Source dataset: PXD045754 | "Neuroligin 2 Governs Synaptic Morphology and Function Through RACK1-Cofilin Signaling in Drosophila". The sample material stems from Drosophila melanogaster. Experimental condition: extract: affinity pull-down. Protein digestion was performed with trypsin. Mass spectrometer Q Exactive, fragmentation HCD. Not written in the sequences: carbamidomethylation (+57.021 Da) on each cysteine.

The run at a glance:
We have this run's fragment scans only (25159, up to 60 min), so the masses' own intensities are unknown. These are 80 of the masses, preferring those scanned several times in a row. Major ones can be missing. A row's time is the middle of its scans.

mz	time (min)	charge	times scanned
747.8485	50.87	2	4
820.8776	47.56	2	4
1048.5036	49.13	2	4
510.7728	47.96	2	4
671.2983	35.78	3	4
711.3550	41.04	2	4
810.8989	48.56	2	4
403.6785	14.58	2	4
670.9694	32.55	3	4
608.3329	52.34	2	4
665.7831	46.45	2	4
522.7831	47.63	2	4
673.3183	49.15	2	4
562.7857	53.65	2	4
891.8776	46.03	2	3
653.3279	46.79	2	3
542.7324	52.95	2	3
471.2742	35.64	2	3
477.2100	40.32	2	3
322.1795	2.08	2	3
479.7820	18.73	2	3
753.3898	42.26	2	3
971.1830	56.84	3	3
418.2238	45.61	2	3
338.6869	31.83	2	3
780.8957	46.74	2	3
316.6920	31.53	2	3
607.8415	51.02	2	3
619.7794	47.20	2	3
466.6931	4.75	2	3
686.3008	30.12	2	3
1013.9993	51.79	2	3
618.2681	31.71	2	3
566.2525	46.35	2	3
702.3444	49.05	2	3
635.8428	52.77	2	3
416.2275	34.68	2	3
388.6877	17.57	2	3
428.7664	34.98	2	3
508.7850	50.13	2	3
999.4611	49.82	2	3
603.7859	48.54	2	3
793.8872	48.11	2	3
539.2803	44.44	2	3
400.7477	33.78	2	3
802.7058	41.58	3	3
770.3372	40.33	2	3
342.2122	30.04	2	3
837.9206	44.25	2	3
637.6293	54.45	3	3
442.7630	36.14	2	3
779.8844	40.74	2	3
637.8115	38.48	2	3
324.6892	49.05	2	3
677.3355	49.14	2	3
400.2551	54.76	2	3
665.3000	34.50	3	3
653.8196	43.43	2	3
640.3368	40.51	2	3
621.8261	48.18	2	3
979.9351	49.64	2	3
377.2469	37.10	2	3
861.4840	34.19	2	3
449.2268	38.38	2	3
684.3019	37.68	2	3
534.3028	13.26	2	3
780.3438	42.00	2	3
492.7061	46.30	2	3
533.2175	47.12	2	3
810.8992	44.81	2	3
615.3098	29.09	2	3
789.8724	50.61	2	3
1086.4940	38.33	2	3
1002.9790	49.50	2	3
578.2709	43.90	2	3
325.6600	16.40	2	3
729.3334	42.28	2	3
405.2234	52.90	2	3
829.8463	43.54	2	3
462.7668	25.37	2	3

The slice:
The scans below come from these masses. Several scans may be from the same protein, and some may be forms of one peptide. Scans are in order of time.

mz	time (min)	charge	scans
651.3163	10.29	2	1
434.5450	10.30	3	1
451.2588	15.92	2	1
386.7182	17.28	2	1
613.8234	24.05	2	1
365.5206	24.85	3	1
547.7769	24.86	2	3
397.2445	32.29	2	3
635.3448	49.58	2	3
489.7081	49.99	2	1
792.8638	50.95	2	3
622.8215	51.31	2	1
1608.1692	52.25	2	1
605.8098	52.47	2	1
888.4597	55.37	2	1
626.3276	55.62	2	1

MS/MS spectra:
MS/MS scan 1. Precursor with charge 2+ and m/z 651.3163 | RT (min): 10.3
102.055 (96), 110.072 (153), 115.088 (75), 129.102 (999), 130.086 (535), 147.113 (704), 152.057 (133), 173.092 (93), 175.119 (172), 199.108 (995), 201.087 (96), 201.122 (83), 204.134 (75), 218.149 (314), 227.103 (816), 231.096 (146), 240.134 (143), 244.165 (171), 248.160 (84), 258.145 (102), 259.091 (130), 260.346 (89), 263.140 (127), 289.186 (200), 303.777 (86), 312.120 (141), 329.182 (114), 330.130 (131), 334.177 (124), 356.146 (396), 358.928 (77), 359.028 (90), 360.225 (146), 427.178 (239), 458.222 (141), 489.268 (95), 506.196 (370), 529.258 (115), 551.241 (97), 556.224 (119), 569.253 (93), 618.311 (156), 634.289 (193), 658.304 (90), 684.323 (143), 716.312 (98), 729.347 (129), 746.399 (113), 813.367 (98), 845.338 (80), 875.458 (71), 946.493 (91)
Shortlist: {"PEEAEKEEAAAK": "99%"}
Source protein: Small ribosomal subunit protein uS2 (sta, P38979)
Peak labels: y1 = 147.113; y2 = 218.149; y3 = 289.186; y4 = 360.225; y5 = 489.268; y6 = 618.311; y7 = 746.399; y8 = 875.458; y9 = 946.493; b2 = 227.103; b3 = 356.146; b4 = 427.178; b5 = 556.224; b6 = 684.323; b7 = 813.367; y1-H2O = 129.102; y1-NH3 = 130.086; y2-NH3 = 201.122; y10-H2O++ = 529.258; b11-H2O++ = 569.253; a2 = 199.108; internal EA-CO = 173.092; internal EA = 201.087; internal EE-CO = 231.096; internal EK-H2O = 240.134; internal EK = 258.145; internal EE = 259.091; internal EEA-H2O = 312.120; internal AEK = 329.182; internal EEA = 330.130; internal EAEK = 458.222; immonium E = 102.055

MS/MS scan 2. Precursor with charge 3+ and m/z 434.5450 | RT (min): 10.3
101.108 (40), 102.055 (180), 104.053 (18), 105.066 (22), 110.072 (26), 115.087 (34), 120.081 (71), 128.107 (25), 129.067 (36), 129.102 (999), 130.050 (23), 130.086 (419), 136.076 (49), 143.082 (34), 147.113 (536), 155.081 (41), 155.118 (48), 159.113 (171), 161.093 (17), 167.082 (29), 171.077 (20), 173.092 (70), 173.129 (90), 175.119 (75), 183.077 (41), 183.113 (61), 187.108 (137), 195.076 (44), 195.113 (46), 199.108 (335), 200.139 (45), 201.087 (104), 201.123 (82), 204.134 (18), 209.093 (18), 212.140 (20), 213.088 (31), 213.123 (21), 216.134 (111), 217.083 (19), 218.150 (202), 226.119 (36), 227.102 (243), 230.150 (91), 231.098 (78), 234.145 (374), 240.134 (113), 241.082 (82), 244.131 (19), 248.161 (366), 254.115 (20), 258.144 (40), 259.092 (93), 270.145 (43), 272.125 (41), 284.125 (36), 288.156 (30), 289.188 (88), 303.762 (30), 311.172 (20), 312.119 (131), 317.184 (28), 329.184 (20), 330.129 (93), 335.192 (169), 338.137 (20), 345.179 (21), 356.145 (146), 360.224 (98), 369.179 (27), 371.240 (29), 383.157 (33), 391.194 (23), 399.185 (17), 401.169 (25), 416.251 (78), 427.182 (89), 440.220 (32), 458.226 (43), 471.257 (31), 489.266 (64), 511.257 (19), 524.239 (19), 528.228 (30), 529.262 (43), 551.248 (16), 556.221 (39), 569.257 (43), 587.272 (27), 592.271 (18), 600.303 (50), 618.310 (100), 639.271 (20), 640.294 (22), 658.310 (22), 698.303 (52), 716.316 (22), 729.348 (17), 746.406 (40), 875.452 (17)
The same neutral mass as scan 1, in a different charge state and at about the same time. Recurring here: scan 1's y1, y2, y3, y4, y5, y6, y7 and y8.
Shortlist: {"PEEAEKEEAAAK": "99%"}
Source protein: Small ribosomal subunit protein uS2 (sta, P38979)
Peak labels: y1 = 147.113; y2 = 218.150; y3 = 289.188; y4 = 360.224; y5 = 489.266; y6 = 618.310; y7 = 746.406; y8 = 875.452; b2 = 227.102; b3 = 356.145; b4 = 427.182; b5 = 556.221; y1-H2O = 129.102; y1-NH3 = 130.086; y2-H2O = 200.139; y2-NH3 = 201.123; y5-H2O = 471.257; y6-H2O = 600.303; y10-H2O++ = 529.262; b2-H2O = 209.093; b3-H2O = 338.137; b11-H2O++ = 569.257; a2 = 199.108; a4 = 399.185; a5 = 528.228; internal EAA-H2O = 254.115; internal EAA = 272.125; internal AEK-H2O = 311.172; internal EEA-H2O = 312.119; internal AEK = 329.184; internal EEA = 330.129; internal EEAA = 401.169; internal EAEK = 458.226; immonium K = 101.108; immonium E = 102.055

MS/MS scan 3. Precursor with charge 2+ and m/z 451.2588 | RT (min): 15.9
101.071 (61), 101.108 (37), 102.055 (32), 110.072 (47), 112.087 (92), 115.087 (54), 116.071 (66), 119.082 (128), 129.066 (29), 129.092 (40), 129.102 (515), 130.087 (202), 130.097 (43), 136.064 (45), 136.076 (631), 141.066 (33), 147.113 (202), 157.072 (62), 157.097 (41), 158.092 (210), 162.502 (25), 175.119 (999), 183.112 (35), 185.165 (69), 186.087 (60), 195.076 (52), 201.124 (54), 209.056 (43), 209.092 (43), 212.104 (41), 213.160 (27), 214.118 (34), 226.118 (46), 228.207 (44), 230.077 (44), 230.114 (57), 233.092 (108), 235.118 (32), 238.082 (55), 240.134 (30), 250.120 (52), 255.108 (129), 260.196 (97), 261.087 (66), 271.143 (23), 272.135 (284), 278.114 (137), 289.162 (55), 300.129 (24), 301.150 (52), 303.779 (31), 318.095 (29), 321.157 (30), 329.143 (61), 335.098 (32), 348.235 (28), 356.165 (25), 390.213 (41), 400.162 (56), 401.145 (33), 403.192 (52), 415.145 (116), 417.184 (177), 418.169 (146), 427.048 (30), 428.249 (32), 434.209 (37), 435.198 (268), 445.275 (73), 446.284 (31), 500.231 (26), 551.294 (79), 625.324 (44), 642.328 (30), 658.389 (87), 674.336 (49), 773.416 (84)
Shortlist: {"KN(+0.98)GGVGQLK": "85%"}
Source protein: Thioredoxin-dependent peroxide reductase, mitochondrial (Prx3, Q9VEJ0)
Peak labels: y1 = 147.113; y2 = 260.196; y4 = 445.275; y7 = 658.389; y8 = 773.416; b3 = 301.150; b7 = 642.328; y1-H2O = 129.102; y1-NH3 = 130.087; y4-NH3 = 428.249; b2-H2O = 226.118; a1 = 101.108; immonium Q = 101.071

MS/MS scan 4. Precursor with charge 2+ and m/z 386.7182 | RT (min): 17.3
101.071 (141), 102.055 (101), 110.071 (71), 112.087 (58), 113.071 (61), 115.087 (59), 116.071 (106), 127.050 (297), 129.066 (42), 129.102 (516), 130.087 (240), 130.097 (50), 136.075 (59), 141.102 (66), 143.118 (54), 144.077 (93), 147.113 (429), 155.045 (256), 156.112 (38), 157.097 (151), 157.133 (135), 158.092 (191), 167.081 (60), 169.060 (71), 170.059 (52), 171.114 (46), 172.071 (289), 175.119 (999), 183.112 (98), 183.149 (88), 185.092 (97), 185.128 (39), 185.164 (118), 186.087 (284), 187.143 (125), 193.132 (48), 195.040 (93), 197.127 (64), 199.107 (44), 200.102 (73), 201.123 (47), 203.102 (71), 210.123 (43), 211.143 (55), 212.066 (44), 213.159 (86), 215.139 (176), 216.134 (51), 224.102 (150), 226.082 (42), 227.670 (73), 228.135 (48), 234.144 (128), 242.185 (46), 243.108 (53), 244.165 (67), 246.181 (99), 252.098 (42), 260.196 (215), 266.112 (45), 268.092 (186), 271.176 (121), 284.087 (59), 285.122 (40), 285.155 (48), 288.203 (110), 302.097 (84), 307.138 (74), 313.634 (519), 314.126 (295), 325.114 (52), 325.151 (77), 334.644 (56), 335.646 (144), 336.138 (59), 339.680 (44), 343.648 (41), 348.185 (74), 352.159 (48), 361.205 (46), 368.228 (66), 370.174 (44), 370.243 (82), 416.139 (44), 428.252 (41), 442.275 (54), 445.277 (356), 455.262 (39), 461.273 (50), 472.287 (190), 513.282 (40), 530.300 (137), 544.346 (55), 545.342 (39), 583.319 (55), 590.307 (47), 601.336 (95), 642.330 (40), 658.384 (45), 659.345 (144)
Against scan 3, this peptide measures about 129.08 Da lighter. The peaks in common include scan 3's y1, y2, y4 and y7. Moved by the same mass: that scan's b3 to 172.071 (b2 here).
Shortlist: {"NGGVGQLK": "99%"}
Source protein: Thioredoxin-dependent peroxide reductase, mitochondrial (Prx3, Q9VEJ0)
Peak labels: y1 = 147.113; y2 = 260.196; y4 = 445.277; y5 = 544.346; y7 = 658.384; b2 = 172.071; y1-H2O = 129.102; y1-NH3 = 130.087; y2-H2O = 242.185; y3-H2O = 370.243; y4-NH3 = 428.252; b2-NH3 = 155.045; b3-NH3 = 212.066; a2 = 144.077; immonium Q = 101.071

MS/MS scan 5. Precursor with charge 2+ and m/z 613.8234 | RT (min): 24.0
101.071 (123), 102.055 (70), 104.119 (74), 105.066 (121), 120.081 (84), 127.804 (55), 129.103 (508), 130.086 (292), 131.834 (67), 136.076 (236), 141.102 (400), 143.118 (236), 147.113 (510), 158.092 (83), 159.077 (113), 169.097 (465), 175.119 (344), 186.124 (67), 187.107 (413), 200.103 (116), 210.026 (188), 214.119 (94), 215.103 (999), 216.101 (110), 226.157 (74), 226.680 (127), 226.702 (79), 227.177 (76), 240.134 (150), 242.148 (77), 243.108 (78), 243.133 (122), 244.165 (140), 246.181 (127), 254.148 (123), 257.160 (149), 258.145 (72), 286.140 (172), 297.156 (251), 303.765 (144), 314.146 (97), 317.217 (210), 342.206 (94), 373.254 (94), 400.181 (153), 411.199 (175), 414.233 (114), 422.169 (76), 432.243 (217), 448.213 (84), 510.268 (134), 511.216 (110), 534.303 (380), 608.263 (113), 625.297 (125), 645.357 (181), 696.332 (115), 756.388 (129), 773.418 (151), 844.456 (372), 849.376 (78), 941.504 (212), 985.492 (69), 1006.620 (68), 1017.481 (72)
Shortlist: {"VDAPAQNVDAVK": "99%"}
Source protein: RE59932p (Dmel\CG12121, Q9W366)
Peak labels: y1 = 147.113; y2 = 246.181; y3 = 317.217; y4 = 432.243; y6 = 645.357; y7 = 773.418; y8 = 844.456; y9 = 941.504; b2 = 215.103; b3 = 286.140; b7 = 696.332; y1-H2O = 129.103; y1-NH3 = 130.086; y4-H2O = 414.233; y7-NH3 = 756.388; a2 = 187.107; a3 = 258.145; internal APA = 240.134; internal PAQ = 297.156; internal AQN = 314.146; internal NVDA = 400.181; internal PAQN = 411.199; internal PAQNV = 510.268; internal PAQNVD = 625.297; immonium Q = 101.071

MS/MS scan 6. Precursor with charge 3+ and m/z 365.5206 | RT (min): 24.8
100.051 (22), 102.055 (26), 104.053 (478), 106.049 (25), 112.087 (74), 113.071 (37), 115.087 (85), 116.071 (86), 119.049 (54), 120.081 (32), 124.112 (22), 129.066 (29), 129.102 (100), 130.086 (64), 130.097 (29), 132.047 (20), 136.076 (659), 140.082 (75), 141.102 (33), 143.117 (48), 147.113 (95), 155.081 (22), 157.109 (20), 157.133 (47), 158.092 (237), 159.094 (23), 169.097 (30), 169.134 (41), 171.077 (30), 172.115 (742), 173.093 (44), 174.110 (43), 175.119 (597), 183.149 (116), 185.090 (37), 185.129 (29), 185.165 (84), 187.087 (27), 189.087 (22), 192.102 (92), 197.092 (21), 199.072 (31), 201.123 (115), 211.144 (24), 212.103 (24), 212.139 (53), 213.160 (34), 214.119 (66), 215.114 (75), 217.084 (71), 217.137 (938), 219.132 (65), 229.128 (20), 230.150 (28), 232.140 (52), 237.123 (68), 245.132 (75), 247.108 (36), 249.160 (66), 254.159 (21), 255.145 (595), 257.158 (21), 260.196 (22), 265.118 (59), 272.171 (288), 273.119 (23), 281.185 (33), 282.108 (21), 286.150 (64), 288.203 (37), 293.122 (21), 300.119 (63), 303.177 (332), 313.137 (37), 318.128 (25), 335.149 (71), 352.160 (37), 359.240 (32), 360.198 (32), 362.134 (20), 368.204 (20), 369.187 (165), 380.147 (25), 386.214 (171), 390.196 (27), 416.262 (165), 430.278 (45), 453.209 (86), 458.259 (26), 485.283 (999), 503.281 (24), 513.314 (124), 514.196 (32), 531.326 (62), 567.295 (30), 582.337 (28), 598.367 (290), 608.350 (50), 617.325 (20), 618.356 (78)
Shortlist: {"YTDTTPIAGR": "99%"}
Source protein: Small ribosomal subunit protein uS2 (sta, P38979)
Peak labels: y1 = 175.119; y2 = 232.140; y3 = 303.177; y4 = 416.262; y5 = 513.314; y5++ = 257.158; b2 = 265.118; b3 = 380.147; y1-H2O = 157.109; y1-NH3 = 158.092; y2-NH3 = 215.114; y3-NH3 = 286.150; b2-H2O = 247.108; b3-H2O = 362.134; a2 = 237.123; internal TDT-H2O = 300.119; internal TDT = 318.128; immonium R-NH3 = 112.087; immonium Y = 136.076; y1-NH3 M+1 = 159.094

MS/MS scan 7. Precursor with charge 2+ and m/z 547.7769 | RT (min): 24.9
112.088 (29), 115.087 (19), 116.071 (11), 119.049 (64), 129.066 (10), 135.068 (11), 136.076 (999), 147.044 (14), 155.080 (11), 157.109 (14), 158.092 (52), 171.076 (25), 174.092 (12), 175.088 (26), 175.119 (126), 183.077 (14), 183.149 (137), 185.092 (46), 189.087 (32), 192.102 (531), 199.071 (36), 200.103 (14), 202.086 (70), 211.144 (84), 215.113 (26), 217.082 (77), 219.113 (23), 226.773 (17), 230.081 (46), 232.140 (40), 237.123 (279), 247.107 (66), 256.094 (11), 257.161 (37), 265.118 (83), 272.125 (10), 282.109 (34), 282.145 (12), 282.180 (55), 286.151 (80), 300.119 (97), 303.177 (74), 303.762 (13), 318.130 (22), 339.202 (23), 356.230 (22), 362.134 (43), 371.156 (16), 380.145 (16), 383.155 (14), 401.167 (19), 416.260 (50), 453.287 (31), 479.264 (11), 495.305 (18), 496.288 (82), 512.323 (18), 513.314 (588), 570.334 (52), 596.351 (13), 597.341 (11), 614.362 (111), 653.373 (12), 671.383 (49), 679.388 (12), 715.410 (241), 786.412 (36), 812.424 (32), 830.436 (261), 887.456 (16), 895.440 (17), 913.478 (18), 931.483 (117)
Same neutral mass as scan 6, at another charge and at about the same time. The peaks in common include scan 6's b2, b3, y1, y2, y3, y4, y5 and y5++.
Shortlist: {"YTDTTPIAGR": "99%"}
Source protein: Small ribosomal subunit protein uS2 (sta, P38979)
Peak labels: y1 = 175.119; y2 = 232.140; y3 = 303.177; y4 = 416.260; y5 = 513.314; y5++ = 257.161; y6 = 614.362; y7 = 715.410; y8 = 830.436; y9 = 931.483; b2 = 265.118; b3 = 380.145; y1-H2O = 157.109; y1-NH3 = 158.092; y2-NH3 = 215.113; y3-NH3 = 286.151; y5-NH3 = 496.288; y6-H2O = 596.351; y6-NH3 = 597.341; y8-H2O = 812.424; y9-H2O = 913.478; b2-H2O = 247.107; b3-H2O = 362.134; a2 = 237.123; internal AG = 129.066; internal PI-CO = 183.149; internal TD-CO = 189.087; internal TD-H2O = 199.071; internal PI = 211.144; internal TD = 217.082; internal PIA = 282.180; internal TDT-H2O = 300.119; internal TDT = 318.130; internal PIAG = 339.202; immonium R-NH3 = 112.088; immonium Y = 136.076

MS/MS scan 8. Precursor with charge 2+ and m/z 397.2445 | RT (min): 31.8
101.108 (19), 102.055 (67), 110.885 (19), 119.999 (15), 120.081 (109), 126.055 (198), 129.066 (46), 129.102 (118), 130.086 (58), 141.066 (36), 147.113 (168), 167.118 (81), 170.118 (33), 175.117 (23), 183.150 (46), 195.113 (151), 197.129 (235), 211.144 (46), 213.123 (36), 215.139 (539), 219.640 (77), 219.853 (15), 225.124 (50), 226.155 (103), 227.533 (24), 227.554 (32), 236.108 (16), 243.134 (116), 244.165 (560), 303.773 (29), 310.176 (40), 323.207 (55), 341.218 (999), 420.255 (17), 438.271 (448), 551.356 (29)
Shortlist: {"ELLPPPK": "99%"}
Source protein: Small ribosomal subunit protein uS2 (sta, P38979)
Peak labels: y1 = 147.113; y2 = 244.165; y3 = 341.218; y4 = 438.271; y4++ = 219.640; y5 = 551.356; b2 = 243.134; y1-H2O = 129.102; y1-NH3 = 130.086; y2-H2O = 226.155; y3-H2O = 323.207; b2-H2O = 225.124; a1 = 102.055; a2 = 215.139; internal PP-CO = 167.118; internal LP-CO = 183.150; internal PP = 195.113; internal LP = 211.144; immonium K = 101.108

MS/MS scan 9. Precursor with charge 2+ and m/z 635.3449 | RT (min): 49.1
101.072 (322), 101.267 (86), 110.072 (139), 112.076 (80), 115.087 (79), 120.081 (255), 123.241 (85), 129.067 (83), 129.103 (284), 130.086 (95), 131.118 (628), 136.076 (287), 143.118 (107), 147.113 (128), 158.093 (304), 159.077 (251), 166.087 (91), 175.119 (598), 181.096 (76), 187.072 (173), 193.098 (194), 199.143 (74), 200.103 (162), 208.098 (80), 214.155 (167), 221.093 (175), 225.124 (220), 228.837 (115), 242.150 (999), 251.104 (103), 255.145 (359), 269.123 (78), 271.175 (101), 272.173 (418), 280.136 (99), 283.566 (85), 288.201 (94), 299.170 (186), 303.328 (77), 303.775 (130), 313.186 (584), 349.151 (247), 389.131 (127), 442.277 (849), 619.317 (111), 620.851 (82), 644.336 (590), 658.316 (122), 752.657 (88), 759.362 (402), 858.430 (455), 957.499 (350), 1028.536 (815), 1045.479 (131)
Shortlist: {"IQAVVDSDAVPR": "99%"}
Source protein: Importin subunit alpha (Pen, P52295)
Peak labels: y1 = 175.119; y2 = 272.173; y4 = 442.277; y6 = 644.336; y7 = 759.362; y8 = 858.430; y9 = 957.499; y10 = 1028.536; b2 = 242.150; b3 = 313.186; y1-NH3 = 158.093; y2-NH3 = 255.145; b2-NH3 = 225.124; a2 = 214.155; internal DA-CO = 159.077; internal DA = 187.072; internal VV = 199.143; internal QA = 200.103; internal QAV = 299.170; internal DSDA = 389.131; immonium Q = 101.072

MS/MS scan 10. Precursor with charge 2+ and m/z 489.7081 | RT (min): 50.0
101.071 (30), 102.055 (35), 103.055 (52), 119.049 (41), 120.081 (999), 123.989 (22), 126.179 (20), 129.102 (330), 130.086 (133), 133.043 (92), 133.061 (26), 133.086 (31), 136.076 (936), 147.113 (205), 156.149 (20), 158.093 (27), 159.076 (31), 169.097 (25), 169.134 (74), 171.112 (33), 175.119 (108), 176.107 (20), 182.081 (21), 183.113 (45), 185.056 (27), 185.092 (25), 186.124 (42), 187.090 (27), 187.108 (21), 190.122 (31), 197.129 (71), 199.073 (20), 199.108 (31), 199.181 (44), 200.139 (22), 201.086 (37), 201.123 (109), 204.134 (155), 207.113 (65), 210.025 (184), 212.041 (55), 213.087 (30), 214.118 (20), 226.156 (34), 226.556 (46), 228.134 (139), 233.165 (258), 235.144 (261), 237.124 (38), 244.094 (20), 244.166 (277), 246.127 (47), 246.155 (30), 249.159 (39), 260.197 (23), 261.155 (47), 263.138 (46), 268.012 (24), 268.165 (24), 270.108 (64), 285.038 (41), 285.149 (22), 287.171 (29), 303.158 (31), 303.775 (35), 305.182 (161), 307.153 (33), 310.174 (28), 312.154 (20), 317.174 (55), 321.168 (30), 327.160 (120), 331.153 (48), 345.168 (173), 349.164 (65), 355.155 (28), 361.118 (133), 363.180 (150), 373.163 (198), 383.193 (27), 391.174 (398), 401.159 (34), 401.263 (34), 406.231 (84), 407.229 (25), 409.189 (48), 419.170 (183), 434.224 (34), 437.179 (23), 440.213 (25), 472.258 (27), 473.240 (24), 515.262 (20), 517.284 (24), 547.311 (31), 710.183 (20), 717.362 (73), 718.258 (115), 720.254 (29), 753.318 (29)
Shortlist: no confident match

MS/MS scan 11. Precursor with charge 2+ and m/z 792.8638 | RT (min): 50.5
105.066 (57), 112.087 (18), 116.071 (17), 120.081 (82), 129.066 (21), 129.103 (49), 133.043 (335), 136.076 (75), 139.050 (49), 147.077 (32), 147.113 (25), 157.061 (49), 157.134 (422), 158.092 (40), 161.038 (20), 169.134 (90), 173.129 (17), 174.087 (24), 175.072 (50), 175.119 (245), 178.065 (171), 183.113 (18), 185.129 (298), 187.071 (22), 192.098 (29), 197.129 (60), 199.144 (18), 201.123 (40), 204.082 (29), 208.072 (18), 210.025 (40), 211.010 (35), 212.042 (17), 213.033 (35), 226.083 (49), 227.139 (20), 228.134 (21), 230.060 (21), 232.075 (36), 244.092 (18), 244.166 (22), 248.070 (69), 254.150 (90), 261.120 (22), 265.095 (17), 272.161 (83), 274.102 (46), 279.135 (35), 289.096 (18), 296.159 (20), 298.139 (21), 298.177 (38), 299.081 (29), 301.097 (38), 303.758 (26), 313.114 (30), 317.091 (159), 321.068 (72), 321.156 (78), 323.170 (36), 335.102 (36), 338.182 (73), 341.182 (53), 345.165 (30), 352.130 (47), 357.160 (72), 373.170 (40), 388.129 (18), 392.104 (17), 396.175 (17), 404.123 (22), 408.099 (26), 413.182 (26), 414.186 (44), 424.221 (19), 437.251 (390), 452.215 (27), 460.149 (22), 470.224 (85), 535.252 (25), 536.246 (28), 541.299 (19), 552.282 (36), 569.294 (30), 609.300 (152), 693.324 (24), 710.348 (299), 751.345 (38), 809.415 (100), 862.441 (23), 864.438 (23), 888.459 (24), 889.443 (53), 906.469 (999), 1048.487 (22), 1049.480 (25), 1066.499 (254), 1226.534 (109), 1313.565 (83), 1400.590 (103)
Shortlist: {"ALSSCCPVTGDVYR": "99%"}
Source protein: Catalase (Cat, P17336)
Peak labels: y1 = 175.119; y2 = 338.182; y3 = 437.251; y4 = 552.282; y5 = 609.300; y6 = 710.348; y7 = 809.415; y8 = 906.469; y9 = 1066.499; y10 = 1226.534; y11 = 1313.565; y12 = 1400.590; b2 = 185.129; b3 = 272.161; y1-NH3 = 158.092; y2-NH3 = 321.156; y4-NH3 = 535.252; y6-NH3 = 693.324; y8-H2O = 888.459; y8-NH3 = 889.443; y9-H2O = 1048.487; y9-NH3 = 1049.480; b3-H2O = 254.150; b4-H2O = 341.182; a2 = 157.134; a3 = 244.166; internal SS-CO = 147.077; internal SS-H2O = 157.061; internal PV-CO = 169.134; internal LS-CO = 173.129; internal SS = 175.072; internal LS-H2O = 183.113; internal PV = 197.129; internal LS = 201.123; internal SC-H2O = 230.060; internal SC = 248.070; internal TGD = 274.102; internal PVT = 298.177; internal SSC-H2O = 317.091; internal CC = 321.068; internal SSC = 335.102; internal CPV = 357.160; internal VTGD = 373.170; internal SCC = 408.099; internal PVTGD = 470.224; internal PVTGDV = 569.294; immonium R-NH3 = 112.087; immonium C(cam) = 133.043; immonium Y = 136.076

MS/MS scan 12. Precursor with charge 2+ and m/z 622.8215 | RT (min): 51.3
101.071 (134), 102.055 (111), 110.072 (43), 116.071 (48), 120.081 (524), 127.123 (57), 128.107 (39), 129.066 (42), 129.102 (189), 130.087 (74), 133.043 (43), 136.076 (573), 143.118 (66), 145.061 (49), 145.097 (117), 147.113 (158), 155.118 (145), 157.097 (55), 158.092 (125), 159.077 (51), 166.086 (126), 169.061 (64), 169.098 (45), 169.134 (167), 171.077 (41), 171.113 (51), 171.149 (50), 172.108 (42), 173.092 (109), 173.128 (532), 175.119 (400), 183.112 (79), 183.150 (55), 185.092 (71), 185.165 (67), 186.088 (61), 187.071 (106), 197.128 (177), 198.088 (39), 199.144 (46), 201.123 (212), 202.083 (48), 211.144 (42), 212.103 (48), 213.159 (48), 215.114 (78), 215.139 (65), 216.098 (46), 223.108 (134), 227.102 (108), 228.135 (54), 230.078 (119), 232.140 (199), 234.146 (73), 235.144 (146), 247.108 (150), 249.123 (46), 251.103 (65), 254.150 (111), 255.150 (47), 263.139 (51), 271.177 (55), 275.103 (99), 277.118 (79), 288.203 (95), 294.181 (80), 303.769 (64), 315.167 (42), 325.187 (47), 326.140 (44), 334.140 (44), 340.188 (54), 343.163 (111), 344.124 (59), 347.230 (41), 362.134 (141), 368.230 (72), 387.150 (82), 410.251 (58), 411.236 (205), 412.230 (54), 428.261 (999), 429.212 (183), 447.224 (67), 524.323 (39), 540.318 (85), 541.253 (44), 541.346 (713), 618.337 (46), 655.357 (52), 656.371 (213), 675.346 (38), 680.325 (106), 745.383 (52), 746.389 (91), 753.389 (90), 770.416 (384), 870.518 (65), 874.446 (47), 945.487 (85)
Shortlist: {"(-17.03)-QYSINDLPVGR": "90%"}
Source protein: Thioredoxin-dependent peroxide reductase, mitochondrial (Prx3, Q9VEJ0)
Peak labels: y1 = 175.119; y2 = 232.140; y4 = 428.261; y5 = 541.346; y5++ = 271.177; y6 = 656.371; y7 = 770.416; b2 = 275.103; b3 = 362.134; y1-NH3 = 158.092; y2-NH3 = 215.114; y4-H2O = 410.251; y4-NH3 = 411.236; y5-NH3 = 524.323; y7-NH3 = 753.389; b3-H2O = 344.124; a2 = 247.108; a3 = 334.140; internal PVG = 254.150; internal SIN = 315.167; internal IND = 343.163; immonium Q = 101.071; immonium Y = 136.076

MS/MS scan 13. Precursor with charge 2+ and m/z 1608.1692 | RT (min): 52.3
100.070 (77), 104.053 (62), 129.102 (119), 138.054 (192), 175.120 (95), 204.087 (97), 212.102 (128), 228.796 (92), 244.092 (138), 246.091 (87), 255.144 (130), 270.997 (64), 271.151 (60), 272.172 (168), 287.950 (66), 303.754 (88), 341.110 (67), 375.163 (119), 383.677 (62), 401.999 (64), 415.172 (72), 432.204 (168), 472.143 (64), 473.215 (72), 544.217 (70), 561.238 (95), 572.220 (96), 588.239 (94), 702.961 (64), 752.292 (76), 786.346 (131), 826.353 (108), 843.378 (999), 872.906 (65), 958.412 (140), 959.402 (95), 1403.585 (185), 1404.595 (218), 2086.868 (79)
Shortlist: {"DGAMNVTDNQDGAPNYFPNSFN(+0.98)GPQECPR with an M+2 precursor": "90%"}
Source protein: Catalase (Cat, P17336)
Peak labels: y1 = 175.120; y2 = 272.172; y3 = 432.204; y4 = 561.238; y6 = 786.346; y7 = 843.378; y8 = 958.412; y12 = 1403.585; b3 = 244.092; b6 = 588.239; y2-NH3 = 255.144; y3-NH3 = 415.172; y4-NH3 = 544.217; y7-NH3 = 826.353; b5-NH3 = 472.143; internal PN = 212.102; internal MN = 246.091; internal PNY = 375.163; immonium M = 104.053; y12 M+1 = 1404.595

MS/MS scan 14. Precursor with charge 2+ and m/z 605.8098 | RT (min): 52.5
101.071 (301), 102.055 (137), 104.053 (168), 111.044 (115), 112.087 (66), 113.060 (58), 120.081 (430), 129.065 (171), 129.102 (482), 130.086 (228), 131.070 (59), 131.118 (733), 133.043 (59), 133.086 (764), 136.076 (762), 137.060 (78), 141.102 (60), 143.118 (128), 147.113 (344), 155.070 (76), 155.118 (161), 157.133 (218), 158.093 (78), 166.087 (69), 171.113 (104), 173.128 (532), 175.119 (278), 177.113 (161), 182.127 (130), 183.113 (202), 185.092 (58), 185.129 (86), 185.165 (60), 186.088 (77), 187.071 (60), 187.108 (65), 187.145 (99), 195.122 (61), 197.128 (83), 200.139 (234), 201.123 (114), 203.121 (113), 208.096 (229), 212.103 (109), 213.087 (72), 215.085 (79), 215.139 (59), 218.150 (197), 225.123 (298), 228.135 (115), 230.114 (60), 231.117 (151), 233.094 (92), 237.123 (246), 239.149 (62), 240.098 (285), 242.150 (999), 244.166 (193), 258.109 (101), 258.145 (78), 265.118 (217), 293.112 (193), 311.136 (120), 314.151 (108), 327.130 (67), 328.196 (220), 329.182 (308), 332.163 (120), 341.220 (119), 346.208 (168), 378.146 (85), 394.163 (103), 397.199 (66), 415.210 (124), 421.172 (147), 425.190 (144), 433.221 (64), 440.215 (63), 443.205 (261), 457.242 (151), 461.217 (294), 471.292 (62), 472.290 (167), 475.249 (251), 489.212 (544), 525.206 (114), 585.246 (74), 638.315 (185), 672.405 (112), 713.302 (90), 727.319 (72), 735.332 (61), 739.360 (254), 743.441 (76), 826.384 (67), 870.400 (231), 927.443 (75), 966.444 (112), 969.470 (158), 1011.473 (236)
Shortlist: {"IQVMTYEQAK": "99%"}
Source protein: Catalase (Cat, P17336)
Peak labels: y1 = 147.113; y2 = 218.150; y3 = 346.208; y4 = 475.249; y5 = 638.315; y6 = 739.360; y7 = 870.400; y8 = 969.470; b2 = 242.150; b3 = 341.220; y1-H2O = 129.102; y1-NH3 = 130.086; y2-H2O = 200.139; y2-NH3 = 201.123; y3-H2O = 328.196; y3-NH3 = 329.182; y4-H2O = 457.242; b2-NH3 = 225.123; internal VMT-H2O = 314.151; internal VMT = 332.163; internal TYE = 394.163; internal YEQ = 421.172; immonium Q = 101.071; immonium E = 102.055; immonium M = 104.053; immonium Y = 136.076

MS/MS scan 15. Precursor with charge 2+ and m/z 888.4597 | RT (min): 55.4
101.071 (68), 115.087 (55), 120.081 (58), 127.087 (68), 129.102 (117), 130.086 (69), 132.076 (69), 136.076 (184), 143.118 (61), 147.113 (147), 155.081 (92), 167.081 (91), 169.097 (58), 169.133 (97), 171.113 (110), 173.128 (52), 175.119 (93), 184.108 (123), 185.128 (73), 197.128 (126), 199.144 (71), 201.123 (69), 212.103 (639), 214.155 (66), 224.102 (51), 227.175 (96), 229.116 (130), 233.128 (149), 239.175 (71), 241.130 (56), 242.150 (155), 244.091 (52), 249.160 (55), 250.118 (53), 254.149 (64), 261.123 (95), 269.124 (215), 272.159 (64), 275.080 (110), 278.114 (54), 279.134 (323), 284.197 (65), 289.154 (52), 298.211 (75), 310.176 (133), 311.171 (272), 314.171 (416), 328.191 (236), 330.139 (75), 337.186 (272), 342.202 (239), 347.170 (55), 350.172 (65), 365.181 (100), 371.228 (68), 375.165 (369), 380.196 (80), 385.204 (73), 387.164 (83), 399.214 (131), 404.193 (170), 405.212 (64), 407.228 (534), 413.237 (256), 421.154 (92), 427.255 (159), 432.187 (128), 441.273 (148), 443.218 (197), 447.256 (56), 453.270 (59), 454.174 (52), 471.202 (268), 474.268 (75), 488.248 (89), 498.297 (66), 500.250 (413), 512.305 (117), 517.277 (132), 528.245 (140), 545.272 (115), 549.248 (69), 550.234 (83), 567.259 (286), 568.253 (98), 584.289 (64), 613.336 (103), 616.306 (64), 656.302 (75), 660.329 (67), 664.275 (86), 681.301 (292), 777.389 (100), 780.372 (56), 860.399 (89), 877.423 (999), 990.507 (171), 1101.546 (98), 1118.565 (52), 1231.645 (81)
Shortlist: {"LGPNYLQIPVNCPYK": "99%"}
Source protein: Catalase (Cat, P17336)
Peak labels: y1 = 147.113; y2 = 310.176; y3 = 407.228; y4 = 567.259; y5 = 681.301; y6 = 780.372; y7 = 877.423; y8 = 990.507; y9 = 1118.565; y10 = 1231.645; b2 = 171.113; b5 = 545.272; y1-H2O = 129.102; y1-NH3 = 130.086; y4-H2O = 549.248; y4-NH3 = 550.234; y5-NH3 = 664.275; y7-NH3 = 860.399; y9-NH3 = 1101.546; b4-NH3 = 365.181; b5-NH3 = 528.245; a2 = 143.118; a5 = 517.277; internal GPN = 269.124; internal PVN = 311.171; internal PNY = 375.165; internal YLQ = 405.212; internal CPY = 421.154; internal GPNY = 432.187; internal PVNC = 471.202; internal PNYL = 488.248; internal PVNCP = 568.253; internal PNYLQ = 616.306; immonium Q = 101.071; immonium Y = 136.076

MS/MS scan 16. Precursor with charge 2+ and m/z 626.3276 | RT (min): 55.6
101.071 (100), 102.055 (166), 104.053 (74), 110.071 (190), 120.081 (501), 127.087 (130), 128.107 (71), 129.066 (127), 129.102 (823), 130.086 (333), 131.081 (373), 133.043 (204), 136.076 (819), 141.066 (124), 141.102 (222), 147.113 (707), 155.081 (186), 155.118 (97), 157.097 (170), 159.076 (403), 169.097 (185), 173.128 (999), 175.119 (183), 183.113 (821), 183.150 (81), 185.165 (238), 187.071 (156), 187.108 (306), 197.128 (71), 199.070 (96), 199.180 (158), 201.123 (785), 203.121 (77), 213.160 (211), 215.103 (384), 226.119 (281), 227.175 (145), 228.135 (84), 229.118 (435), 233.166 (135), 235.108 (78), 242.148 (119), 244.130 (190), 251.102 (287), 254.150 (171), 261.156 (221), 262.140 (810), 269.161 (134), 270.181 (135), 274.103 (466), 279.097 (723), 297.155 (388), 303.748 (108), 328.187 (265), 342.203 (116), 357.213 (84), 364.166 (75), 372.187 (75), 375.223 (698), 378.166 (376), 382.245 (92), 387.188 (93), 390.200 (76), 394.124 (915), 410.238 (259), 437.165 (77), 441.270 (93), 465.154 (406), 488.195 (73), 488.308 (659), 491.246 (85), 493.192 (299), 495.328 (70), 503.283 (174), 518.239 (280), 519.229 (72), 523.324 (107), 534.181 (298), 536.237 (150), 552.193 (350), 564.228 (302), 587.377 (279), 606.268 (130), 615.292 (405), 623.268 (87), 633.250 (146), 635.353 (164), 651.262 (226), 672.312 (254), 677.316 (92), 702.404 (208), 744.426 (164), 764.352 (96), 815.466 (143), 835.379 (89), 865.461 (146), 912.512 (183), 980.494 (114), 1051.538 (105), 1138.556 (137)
Shortlist: {"ISADYDVLLDK": "99%"}
Source protein: Thioredoxin-dependent peroxide reductase, mitochondrial (Prx3, Q9VEJ0)
Peak labels: y1 = 147.113; y2 = 262.140; y3 = 375.223; y4 = 488.308; y5 = 587.377; y6 = 702.404; y7 = 865.461; y8 = 980.494; y9 = 1051.538; y10 = 1138.556; b2 = 201.123; b4 = 387.188; b7 = 764.352; y1-H2O = 129.102; y1-NH3 = 130.086; y2-H2O = 244.130; y3-H2O = 357.213; b2-H2O = 183.113; b3-H2O = 254.150; a2 = 173.128; internal SAD = 274.103; internal DVL = 328.187; internal LLD = 342.203; internal YDV = 378.166; internal DYD = 394.124; internal SADY = 437.165; internal DVLL = 441.270; internal DYDV = 493.192; immonium Y = 136.076

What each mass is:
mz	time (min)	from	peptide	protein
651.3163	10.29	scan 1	PEEAEKEEAAAK	sta
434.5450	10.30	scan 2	PEEAEKEEAAAK	sta
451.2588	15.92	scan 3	KN(+0.98)GGVGQLK	Prx3
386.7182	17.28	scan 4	NGGVGQLK	Prx3
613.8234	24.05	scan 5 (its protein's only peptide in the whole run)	VDAPAQNVDAVK	RE59932p (Q9W366) (rests on one peptide)
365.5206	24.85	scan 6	YTDTTPIAGR	sta
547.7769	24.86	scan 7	YTDTTPIAGR	sta
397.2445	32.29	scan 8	ELLPPPK	sta
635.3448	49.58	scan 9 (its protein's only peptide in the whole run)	IQAVVDSDAVPR	Pen (rests on one peptide)
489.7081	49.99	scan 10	not assigned	-
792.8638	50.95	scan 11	ALSSCCPVTGDVYR	Cat
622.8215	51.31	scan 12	(-17.03)-QYSINDLPVGR	Prx3
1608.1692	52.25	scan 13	DGAMNVTDNQDGAPNYFPNSFN(+0.98)GPQECPR with an M+2 precursor	Cat
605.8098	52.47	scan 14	IQVMTYEQAK	Cat
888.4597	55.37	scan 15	LGPNYLQIPVNCPYK	Cat
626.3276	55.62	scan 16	ISADYDVLLDK	Prx3

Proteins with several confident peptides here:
- Scans 1, 2, 6, 7 and 8: 3 peptides of Small ribosomal subunit protein uS2 (sta, P38979). These scans cover residues 93-102 and 207-225 of its 270 residues.
- Scans 3, 4, 12 and 16: 4 peptides of Thioredoxin-dependent peroxide reductase, mitochondrial (Prx3, Q9VEJ0). These scans cover residues 126-134, 145-155 and 174-184 of its 234 residues.
- Scans 11, 13, 14 and 15: 4 peptides of Catalase (Cat, P17336). These scans cover residues 279-288, 364-378, 387-415 and 418-431 of its 506 residues.